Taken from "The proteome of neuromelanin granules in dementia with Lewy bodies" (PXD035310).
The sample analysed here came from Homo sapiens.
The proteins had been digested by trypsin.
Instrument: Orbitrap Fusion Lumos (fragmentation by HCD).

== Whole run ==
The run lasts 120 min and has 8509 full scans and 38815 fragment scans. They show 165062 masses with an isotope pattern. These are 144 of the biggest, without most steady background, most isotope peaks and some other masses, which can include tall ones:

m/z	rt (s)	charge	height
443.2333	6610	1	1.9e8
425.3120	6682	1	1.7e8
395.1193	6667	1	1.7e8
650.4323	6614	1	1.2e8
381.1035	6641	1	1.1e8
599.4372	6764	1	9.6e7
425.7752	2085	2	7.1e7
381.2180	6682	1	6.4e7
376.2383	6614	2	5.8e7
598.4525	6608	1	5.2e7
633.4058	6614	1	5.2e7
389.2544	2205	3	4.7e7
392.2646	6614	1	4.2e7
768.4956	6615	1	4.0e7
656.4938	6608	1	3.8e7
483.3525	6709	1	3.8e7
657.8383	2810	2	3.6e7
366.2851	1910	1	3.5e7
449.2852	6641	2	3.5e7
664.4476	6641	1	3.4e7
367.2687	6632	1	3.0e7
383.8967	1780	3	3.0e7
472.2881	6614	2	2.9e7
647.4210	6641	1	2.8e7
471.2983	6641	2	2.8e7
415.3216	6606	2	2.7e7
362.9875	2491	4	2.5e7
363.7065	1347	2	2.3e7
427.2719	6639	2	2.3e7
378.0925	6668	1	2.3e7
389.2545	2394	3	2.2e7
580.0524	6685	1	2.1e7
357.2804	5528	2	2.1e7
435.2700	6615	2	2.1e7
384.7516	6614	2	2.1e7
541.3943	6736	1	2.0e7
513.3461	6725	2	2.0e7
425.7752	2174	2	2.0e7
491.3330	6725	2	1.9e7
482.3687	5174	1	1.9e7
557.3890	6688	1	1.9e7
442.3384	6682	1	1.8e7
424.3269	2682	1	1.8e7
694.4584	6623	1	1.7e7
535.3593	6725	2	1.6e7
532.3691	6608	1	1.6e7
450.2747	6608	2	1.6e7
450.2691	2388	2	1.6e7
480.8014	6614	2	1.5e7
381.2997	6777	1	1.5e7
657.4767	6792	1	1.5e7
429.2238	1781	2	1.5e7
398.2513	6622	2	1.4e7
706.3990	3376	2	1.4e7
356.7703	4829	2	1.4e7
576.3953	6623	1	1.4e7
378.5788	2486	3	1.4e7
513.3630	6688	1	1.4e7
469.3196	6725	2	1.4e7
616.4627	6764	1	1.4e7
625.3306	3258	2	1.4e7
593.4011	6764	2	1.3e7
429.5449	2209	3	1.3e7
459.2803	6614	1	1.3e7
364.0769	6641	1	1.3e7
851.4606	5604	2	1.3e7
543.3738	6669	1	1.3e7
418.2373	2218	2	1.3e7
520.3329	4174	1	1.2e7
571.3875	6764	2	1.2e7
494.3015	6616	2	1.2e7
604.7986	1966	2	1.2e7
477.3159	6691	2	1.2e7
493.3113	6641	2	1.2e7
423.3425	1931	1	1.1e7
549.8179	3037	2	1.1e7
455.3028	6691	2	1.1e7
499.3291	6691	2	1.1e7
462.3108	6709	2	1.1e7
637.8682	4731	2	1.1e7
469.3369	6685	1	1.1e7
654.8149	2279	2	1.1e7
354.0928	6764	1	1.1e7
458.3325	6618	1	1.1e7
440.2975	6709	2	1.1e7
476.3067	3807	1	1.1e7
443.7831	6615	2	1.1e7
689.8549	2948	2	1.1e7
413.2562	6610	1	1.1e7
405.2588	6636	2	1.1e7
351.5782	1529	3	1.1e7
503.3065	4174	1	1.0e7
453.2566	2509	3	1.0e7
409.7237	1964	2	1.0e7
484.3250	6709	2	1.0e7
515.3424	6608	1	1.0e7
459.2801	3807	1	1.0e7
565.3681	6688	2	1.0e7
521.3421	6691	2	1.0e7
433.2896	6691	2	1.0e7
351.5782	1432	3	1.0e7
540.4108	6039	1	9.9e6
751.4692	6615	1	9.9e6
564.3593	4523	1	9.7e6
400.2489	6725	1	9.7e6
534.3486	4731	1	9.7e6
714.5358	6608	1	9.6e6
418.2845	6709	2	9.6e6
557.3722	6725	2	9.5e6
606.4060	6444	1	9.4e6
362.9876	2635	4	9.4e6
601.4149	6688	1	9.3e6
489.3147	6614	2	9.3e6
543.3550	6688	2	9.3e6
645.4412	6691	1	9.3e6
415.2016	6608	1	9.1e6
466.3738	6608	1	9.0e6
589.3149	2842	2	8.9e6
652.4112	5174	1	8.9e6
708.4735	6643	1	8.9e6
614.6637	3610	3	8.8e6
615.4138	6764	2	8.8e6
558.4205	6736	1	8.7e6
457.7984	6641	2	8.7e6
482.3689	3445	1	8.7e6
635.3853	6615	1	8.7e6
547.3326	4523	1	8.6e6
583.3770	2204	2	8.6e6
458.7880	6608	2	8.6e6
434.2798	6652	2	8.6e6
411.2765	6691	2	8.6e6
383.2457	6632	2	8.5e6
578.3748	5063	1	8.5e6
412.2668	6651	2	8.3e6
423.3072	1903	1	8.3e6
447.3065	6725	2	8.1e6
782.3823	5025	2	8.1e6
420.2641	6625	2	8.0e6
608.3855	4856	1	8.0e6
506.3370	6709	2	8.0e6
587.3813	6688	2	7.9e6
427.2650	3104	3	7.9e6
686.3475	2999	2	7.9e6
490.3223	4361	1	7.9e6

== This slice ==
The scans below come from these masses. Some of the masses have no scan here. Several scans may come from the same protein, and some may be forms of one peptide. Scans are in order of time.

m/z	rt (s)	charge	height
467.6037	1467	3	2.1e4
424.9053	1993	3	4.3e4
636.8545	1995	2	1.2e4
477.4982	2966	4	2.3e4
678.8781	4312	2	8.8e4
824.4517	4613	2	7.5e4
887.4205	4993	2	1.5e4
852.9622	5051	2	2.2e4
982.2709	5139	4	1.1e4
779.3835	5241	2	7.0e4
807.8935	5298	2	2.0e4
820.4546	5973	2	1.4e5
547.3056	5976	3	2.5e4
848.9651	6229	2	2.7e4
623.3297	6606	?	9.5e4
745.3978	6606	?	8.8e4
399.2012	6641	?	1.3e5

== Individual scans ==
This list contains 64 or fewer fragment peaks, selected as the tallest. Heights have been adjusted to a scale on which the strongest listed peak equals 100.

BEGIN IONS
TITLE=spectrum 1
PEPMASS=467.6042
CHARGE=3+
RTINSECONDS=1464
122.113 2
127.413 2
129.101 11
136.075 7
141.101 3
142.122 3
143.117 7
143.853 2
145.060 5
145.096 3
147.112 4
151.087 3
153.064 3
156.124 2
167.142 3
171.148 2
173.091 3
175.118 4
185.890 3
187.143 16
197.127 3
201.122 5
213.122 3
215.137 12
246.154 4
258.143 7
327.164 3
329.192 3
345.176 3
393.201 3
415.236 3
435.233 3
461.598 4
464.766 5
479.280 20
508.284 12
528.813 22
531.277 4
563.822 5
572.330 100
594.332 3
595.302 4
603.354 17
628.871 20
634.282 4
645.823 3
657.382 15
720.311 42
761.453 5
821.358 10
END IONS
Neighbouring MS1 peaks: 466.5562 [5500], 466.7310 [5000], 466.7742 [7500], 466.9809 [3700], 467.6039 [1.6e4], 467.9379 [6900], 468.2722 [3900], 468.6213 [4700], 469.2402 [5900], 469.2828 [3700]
Labelled peaks: 129.101 -> y1-H2O+, 145.060 -> b2+, 147.112 -> y1+, 201.122 -> internal LS, 258.143 -> b3+, 327.164 -> b4-H2O+, 345.176 -> b4+, 461.598 -> p-H2O+++, 479.280 -> y8++, 528.813 -> y9++, 531.277 -> b6+, 563.822 -> y10-NH3++, 572.330 -> y10++, 628.871 -> y11++, 657.382 -> y12++
Interpretation: SGLSVSSLRPNRK - secure, 99%

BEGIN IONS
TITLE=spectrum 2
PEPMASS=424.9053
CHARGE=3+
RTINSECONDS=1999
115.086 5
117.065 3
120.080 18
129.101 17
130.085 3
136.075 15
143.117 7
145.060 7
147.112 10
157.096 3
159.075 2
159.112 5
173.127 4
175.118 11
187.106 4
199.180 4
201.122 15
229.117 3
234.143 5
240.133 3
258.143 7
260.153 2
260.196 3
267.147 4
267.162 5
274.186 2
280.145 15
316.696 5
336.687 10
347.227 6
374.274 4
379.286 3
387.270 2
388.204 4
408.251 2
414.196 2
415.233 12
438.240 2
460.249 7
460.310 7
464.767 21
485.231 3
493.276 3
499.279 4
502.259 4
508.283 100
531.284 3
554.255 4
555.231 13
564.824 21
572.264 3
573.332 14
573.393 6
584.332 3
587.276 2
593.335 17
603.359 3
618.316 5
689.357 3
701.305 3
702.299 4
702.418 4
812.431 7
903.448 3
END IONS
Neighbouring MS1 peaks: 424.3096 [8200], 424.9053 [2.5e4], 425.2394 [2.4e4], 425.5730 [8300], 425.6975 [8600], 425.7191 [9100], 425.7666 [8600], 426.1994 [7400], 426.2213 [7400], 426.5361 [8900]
Against scan 1, the neutral mass is about 128.10 Da lighter. Recurring here: scan 1's b2+ and b3+. Shifted by that mass, divided by the ion's charge: scan 1's y8++ to 415.233 (y7++ here), y9++ to 464.767 (y8++ here), y10++ to 508.283 (y9++ here), y11++ to 564.824 (y10++ here), y12++ to 593.335 (y11++ here).
Labelled peaks: 117.065 -> a2+, 145.060 -> b2+, 159.112 -> internal SV-CO, 173.127 -> internal LS-CO, 175.118 -> y1+, 187.106 -> internal SV, 201.122 -> internal LS, 240.133 -> b3-H2O+, 258.143 -> b3+, 415.233 -> y7++, 464.767 -> y8++, 499.279 -> y9-H2O++, 508.283 -> y9++, 564.824 -> y10++, 584.332 -> y11-H2O++, 593.335 -> y11++, 812.431 -> y7-NH3+
Interpretation: SGLSVSSLRPNR - secure, 99%

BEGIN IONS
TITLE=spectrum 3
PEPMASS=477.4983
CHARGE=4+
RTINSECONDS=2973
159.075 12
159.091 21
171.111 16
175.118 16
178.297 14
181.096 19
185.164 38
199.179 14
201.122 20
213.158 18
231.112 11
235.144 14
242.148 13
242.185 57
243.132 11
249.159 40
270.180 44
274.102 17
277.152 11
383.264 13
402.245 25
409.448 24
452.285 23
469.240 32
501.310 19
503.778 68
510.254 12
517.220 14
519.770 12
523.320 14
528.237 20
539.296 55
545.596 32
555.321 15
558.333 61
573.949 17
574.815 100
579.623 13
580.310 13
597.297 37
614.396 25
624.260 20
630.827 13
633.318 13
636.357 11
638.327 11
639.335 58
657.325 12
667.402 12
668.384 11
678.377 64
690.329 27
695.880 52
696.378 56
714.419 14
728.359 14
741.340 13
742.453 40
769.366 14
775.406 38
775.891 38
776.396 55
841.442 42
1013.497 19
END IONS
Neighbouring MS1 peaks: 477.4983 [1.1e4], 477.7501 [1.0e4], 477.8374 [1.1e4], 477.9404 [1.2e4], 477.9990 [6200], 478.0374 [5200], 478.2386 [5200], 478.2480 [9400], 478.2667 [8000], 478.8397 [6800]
Labelled peaks: 159.091 -> immonium W, 171.111 -> b2+, 175.118 -> y1+, 503.778 -> y9++, 517.220 -> b4+, 539.296 -> y10++, 574.815 -> y11++, 579.623 -> y15+++, 630.827 -> y12-NH3++, 639.335 -> y12++, 695.880 -> y13++, 696.378 -> y13++ isotope, 741.340 -> b6-H2O+, 775.891 -> y14++, 776.396 -> y14++ isotope
Interpretation: VAWC(+57.02)LEAASLSHRPGPR - secure, 99%
Likely also present: RSPLTYGVGVLNR (3+, m/z 477.94): 402.245 -> y3+, 501.310 -> y4+, 555.321 -> b5+, 558.333 -> y5+, 714.419 -> y7+, 775.406 -> b7+

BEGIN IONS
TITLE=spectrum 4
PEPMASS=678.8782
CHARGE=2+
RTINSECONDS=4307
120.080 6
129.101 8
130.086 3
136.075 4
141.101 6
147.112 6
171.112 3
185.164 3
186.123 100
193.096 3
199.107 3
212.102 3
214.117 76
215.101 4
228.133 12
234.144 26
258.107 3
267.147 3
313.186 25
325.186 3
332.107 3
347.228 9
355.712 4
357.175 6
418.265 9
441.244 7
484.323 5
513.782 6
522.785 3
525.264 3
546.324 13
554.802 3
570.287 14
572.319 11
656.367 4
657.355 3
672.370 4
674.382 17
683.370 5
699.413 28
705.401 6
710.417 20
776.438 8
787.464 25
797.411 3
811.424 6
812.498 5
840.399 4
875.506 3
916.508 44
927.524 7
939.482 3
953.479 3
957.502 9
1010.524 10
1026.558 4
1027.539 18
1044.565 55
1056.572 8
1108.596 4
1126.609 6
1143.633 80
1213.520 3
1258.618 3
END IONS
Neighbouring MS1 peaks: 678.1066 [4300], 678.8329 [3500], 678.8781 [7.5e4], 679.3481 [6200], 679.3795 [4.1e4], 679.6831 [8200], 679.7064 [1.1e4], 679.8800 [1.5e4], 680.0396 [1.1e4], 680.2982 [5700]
Labelled peaks: 129.101 -> y1-H2O+, 130.086 -> y1-NH3+, 147.112 -> y1+, 186.123 -> a2+, 214.117 -> b2+, 228.133 -> internal VQ, 234.144 -> y2+, 258.107 -> internal QE, 313.186 -> b3+, 347.228 -> y3+, 357.175 -> internal VQE, 418.265 -> y4+, 441.244 -> b4+, 513.782 -> y9-H2O++, 522.785 -> y9++, 546.324 -> y5+, 570.287 -> b5+, 572.319 -> y10++, 656.367 -> y6-H2O+, 657.355 -> y6-NH3+, 674.382 -> y6+, 683.370 -> b6+, 787.464 -> y7+, 811.424 -> b7+, 916.508 -> y8+, 939.482 -> b8+, 1010.524 -> b9+, 1026.558 -> y9-H2O+, 1027.539 -> y9-NH3+, 1044.565 -> y9+, 1126.609 -> y10-NH3+, 1143.633 -> y10+
Interpretation: (+57.02)-GVVQELQQAISK - favoured, 70%; else other - outside chance, 30%

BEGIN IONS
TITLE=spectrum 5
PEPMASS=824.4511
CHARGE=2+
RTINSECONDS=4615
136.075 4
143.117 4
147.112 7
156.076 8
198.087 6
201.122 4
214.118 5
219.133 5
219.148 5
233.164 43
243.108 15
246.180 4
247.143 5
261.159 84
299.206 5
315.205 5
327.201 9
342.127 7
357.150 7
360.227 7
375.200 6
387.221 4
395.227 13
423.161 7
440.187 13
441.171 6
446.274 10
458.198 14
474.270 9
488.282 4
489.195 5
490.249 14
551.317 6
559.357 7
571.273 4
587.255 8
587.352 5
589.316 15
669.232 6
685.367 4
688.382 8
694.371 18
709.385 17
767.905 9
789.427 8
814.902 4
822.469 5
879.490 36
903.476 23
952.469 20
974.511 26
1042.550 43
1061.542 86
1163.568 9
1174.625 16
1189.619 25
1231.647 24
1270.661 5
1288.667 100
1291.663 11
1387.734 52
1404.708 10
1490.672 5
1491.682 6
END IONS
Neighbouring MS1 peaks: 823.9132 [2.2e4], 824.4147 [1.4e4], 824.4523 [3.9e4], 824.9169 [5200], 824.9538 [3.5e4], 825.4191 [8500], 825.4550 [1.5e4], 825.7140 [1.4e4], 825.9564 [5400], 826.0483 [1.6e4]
Labelled peaks: 147.112 -> y1+, 201.122 -> internal LS, 214.118 -> internal VGG, 219.148 -> internal FV-CO, 233.164 -> a2+, 246.180 -> y2+, 247.143 -> internal FV, 261.159 -> b2+, 327.201 -> internal VGGL, 360.227 -> b3+, 446.274 -> a5+, 474.270 -> b5+, 490.249 -> y4+, 559.357 -> a6+, 587.352 -> b6+, 589.316 -> y5+, 685.367 -> y14-H2O++, 688.382 -> y6+, 694.371 -> y14++, 767.905 -> y15++, 789.427 -> y7+, 903.476 -> y8+, 974.511 -> y9+, 1042.550 -> b11-NH3+, 1061.542 -> y10+, 1174.625 -> y11+, 1231.647 -> y12+, 1270.661 -> b13-NH3+, 1288.667 -> y13+, 1387.734 -> y14+
Interpretation: IFVGGLSANTVVEDVK - secure, 99%

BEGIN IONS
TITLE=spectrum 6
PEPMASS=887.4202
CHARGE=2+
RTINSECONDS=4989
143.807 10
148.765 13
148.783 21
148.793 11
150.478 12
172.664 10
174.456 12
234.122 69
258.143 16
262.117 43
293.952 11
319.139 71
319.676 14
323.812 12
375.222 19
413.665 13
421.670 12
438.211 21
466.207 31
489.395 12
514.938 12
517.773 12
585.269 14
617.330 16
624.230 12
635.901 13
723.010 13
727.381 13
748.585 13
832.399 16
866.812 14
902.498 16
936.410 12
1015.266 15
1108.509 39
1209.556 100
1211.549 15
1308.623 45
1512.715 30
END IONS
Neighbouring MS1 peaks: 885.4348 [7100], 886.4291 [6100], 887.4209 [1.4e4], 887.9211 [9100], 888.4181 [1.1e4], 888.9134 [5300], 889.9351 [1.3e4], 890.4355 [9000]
Labelled peaks: 234.122 -> a2+, 258.143 -> y2-H2O+, 262.117 -> b2+, 319.139 -> b3+, 375.222 -> y3+, 438.211 -> a4+, 466.207 -> b4+, 832.399 -> y7+, 1108.509 -> y9+, 1209.556 -> y10+, 1308.623 -> y11+, 1512.715 -> y13+
Interpretation: (+57.02)-GFGFVTFENEDVVEK - favoured, 65%; else other - outside chance, 35%

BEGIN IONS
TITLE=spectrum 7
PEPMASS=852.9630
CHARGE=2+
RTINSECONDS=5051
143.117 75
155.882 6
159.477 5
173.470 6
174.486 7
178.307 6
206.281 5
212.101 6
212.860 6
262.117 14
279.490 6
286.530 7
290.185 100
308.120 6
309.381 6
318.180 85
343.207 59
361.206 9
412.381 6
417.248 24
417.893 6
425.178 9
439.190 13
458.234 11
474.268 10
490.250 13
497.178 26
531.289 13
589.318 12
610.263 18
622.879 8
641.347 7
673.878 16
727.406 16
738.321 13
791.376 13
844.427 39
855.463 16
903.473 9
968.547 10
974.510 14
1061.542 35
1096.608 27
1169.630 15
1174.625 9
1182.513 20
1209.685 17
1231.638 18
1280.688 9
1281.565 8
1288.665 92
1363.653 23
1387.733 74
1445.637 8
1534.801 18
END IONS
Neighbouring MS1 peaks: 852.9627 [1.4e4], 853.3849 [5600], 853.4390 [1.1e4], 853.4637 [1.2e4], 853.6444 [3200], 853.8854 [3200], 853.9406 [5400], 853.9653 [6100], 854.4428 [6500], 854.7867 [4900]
Relative to scan 5, this peptide measures about 57.02 Da heavier. Recurring here: scan 5's y5+, y8+, y9+, y10+, y11+, y12+, y13+ and y14+. Shifted by that mass: that scan's b2+ to 318.180, b3+ to 417.248, b5+ to 531.289.
Labelled peaks: 143.117 -> a1+, 290.185 -> a2+, 318.180 -> b2+, 361.206 -> y3+, 417.248 -> b3+, 474.268 -> b4+, 490.250 -> y4+, 531.289 -> b5+, 589.318 -> y5+, 903.473 -> y8+, 974.510 -> y9+, 1061.542 -> y10+, 1174.625 -> y11+, 1231.638 -> y12+, 1288.665 -> y13+, 1387.733 -> y14+, 1534.801 -> y15+
Interpretation: (+57.02)-IFVGGLSANTVVEDVK - favoured, 80%; else other - outside chance, 20%

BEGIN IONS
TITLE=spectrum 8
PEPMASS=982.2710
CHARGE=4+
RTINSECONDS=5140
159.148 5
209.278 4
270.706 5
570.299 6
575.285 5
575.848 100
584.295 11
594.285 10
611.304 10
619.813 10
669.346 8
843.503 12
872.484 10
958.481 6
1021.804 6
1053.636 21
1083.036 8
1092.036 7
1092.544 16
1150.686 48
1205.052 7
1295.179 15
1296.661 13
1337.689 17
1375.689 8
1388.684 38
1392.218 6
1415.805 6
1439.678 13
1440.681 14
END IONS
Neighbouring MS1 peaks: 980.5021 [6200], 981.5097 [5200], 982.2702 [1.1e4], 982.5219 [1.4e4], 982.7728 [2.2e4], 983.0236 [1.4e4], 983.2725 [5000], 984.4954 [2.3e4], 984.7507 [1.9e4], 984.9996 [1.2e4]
Labelled peaks: 575.285 -> b11-H2O++, 575.848 -> y11++, 584.295 -> b11++, 594.285 -> internal PPVN(+0.98)GQ, 611.304 -> b12-NH3++, 619.813 -> b12++, 669.346 -> b13++, 843.503 -> y8+, 872.484 -> y17++, 958.481 -> b28+++, 1053.636 -> y10+, 1083.036 -> b21-H2O++, 1092.036 -> b21++, 1092.544 -> b21++ isotope, 1150.686 -> y11+, 1295.179 -> y25++, 1337.689 -> b13+, 1388.684 -> b27++
Interpretation: RQGTPNTGQQVAVPDLAHQPSPPVN(+0.98)GQPPLGSLQALVR - uncertain, 45%; else other - uncertain, 55%

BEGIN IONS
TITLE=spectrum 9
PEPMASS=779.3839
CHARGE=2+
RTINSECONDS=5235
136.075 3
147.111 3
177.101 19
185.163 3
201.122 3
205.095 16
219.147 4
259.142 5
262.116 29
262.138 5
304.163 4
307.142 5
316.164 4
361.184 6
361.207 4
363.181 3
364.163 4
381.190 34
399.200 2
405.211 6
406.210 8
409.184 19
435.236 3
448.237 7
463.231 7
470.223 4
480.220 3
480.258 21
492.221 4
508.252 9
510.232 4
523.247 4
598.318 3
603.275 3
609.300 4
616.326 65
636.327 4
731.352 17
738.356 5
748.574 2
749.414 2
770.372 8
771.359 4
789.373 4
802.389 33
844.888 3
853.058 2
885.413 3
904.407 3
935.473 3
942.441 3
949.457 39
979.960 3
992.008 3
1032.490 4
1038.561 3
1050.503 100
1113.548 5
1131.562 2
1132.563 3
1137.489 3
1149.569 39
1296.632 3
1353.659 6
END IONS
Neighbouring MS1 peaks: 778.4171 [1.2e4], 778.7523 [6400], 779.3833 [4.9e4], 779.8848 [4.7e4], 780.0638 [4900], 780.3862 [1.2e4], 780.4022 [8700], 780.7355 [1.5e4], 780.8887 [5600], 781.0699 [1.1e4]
Labelled peaks: 147.111 -> y1+, 177.101 -> a2+, 201.122 -> internal VT, 205.095 -> b2+, 262.116 -> b3+, 262.138 -> y2+, 304.163 -> internal GFV, 361.207 -> y3+, 381.190 -> a4+, 405.211 -> internal GFVT, 409.184 -> b4+, 448.237 -> y4+, 470.223 -> internal PASVD, 480.258 -> a5+, 508.252 -> b5+, 598.318 -> y6-H2O+, 609.300 -> b6+, 616.326 -> y6+, 731.352 -> y7+, 738.356 -> b7-H2O+, 770.372 -> p-H2O++, 802.389 -> y8+, 949.457 -> y9+, 1032.490 -> y10-H2O+, 1050.503 -> y10+, 1131.562 -> y11-H2O+, 1132.563 -> y11-H2O+ isotope, 1149.569 -> y11+, 1353.659 -> y13+
Interpretation: GFGFVTFADPASVDK - secure, 99%

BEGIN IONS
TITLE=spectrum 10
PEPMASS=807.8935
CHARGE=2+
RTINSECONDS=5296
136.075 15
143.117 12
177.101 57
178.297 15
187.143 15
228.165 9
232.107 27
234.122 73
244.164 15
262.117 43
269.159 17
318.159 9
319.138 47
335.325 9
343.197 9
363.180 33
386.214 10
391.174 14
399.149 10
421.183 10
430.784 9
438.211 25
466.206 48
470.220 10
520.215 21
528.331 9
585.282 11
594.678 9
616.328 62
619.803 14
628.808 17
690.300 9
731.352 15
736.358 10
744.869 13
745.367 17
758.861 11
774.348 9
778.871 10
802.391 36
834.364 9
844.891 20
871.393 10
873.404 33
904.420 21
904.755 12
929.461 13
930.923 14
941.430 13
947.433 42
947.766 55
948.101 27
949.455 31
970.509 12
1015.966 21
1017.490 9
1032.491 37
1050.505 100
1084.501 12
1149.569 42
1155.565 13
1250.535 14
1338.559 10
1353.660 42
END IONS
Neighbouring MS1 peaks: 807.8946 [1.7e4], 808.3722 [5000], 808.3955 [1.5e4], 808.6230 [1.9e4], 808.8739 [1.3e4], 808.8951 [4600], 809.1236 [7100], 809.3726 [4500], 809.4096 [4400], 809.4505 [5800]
Relative to scan 9, this peptide measures about 57.02 Da heavier. Recurring here: scan 9's y6+, y7+, y8+, y9+, y10+ and y11+. Moved by the same mass: that scan's b2+ to 262.117, b3+ to 319.138, b4+ to 466.206.
Labelled peaks: 234.122 -> a2+, 262.117 -> b2+, 319.138 -> b3+, 343.197 -> y3-H2O+, 438.211 -> a4+, 466.206 -> b4+, 470.220 -> internal PASVD, 616.328 -> y6+, 731.352 -> y7+, 802.391 -> y8+, 949.455 -> y9+, 1032.491 -> y10-H2O+, 1050.505 -> y10+, 1149.569 -> y11+
Interpretation: (+57.02)-GFGFVTFADPASVDK - favoured, 70%; else other - outside chance, 30%

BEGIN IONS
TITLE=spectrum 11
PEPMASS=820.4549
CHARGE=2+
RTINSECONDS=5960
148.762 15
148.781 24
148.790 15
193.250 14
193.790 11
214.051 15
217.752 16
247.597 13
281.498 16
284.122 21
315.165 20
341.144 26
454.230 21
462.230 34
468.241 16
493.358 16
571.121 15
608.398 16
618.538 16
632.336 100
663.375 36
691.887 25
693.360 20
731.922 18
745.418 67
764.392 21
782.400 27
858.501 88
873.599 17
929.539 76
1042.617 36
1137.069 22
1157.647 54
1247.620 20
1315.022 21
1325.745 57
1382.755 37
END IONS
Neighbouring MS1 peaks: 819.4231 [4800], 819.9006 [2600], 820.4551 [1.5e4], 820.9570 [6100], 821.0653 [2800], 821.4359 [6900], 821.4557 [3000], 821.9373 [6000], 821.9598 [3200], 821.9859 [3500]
Labelled peaks: 284.122 -> internal PAD, 315.165 -> b4+, 341.144 -> internal GPAD, 462.230 -> y4+, 468.241 -> internal PADLA, 632.336 -> y6+, 663.375 -> y13++, 691.887 -> y14++, 693.360 -> b8-H2O+, 745.418 -> y7+, 764.392 -> b9-H2O+, 782.400 -> b9+, 858.501 -> y8+, 929.539 -> y9+, 1042.617 -> y10+, 1157.647 -> y11+, 1325.745 -> y13+, 1382.755 -> y14+
Interpretation: SGLGPADLALLGLSAER - secure, 99%

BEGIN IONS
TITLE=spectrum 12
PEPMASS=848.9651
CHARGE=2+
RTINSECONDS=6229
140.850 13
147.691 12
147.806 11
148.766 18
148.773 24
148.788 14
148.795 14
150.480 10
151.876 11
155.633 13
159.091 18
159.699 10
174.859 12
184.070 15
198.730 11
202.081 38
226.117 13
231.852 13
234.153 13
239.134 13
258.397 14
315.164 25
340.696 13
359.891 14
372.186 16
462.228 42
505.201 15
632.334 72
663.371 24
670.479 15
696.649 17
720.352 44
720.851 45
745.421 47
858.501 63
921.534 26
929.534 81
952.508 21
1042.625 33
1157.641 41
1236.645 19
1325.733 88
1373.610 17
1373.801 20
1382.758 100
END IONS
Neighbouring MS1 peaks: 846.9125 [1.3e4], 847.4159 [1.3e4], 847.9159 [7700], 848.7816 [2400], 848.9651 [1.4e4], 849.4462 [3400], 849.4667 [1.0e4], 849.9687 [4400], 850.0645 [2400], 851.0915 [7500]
Against scan 11, this peptide measures about 57.02 Da heavier. Recurring here: that scan's y7+, y8+, y9+, y10+, y11+, y13+, y13++ and y14+. Shifted by that mass: that scan's b4+ to 372.186.
Labelled peaks: 184.070 -> b2-H2O+, 202.081 -> b2+, 226.117 -> internal GPA, 315.164 -> b3+, 372.186 -> b4+, 462.228 -> y4+, 632.334 -> y6+, 663.371 -> y13++, 745.421 -> y7+, 858.501 -> y8+, 929.534 -> y9+, 952.508 -> b10+, 1042.625 -> y10+, 1157.641 -> y11+, 1325.733 -> y13+, 1382.758 -> y14+
Interpretation: (+57.02)-SGLGPADLALLGLSAER - favoured, 70%; else other - outside chance, 30%

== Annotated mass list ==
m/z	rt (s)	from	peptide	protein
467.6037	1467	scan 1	SGLSVSSLRPNRK	EEF1D
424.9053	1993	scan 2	SGLSVSSLRPNR	EEF1D
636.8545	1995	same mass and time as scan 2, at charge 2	SGLSVSSLRPNR	EEF1D
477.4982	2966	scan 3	VAWC(+57.02)LEAASLSHRPGPR	EEF1D
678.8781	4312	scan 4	(+57.02)-GVVQELQQAISK (uncertain)	EEF1D (or a close relative), if the peptide is right
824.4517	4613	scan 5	IFVGGLSANTVVEDVK	MSI2
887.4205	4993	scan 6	(+57.02)-GFGFVTFENEDVVEK (uncertain)	MSI2, if the peptide is right
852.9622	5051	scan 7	(+57.02)-IFVGGLSANTVVEDVK (uncertain)	MSI2, if the peptide is right
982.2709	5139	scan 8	RQGTPNTGQQVAVPDLAHQPSPPVN(+0.98)GQPPLGSLQALVR (only a guess)	EEF1D, if the peptide is right
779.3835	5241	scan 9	GFGFVTFADPASVDK	MSI2
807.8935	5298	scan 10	(+57.02)-GFGFVTFADPASVDK (uncertain)	MSI2, if the peptide is right
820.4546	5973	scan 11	SGLGPADLALLGLSAER	EEF1D
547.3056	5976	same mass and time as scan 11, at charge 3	SGLGPADLALLGLSAER	EEF1D
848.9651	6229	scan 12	(+57.02)-SGLGPADLALLGLSAER (uncertain)	EEF1D, if the peptide is right
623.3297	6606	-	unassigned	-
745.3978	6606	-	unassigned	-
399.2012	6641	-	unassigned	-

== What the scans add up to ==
- Scans 1, 2, 3 and 11: 4 peptides of Isoform 2 of Elongation factor 1-delta (EEF1D, P29692-2). These scans cover residues 94-110 and 337-366 of its 647 residues. Scans 4, 8 and 12 may belong here too.
- Scans 5 and 9: 2 peptides of RNA-binding protein Musashi homolog 2 (MSI2, Q96DH6). These scans cover residues 63-77 and 112-127 of its 328 residues. Scans 6, 7 and 10 may belong here too.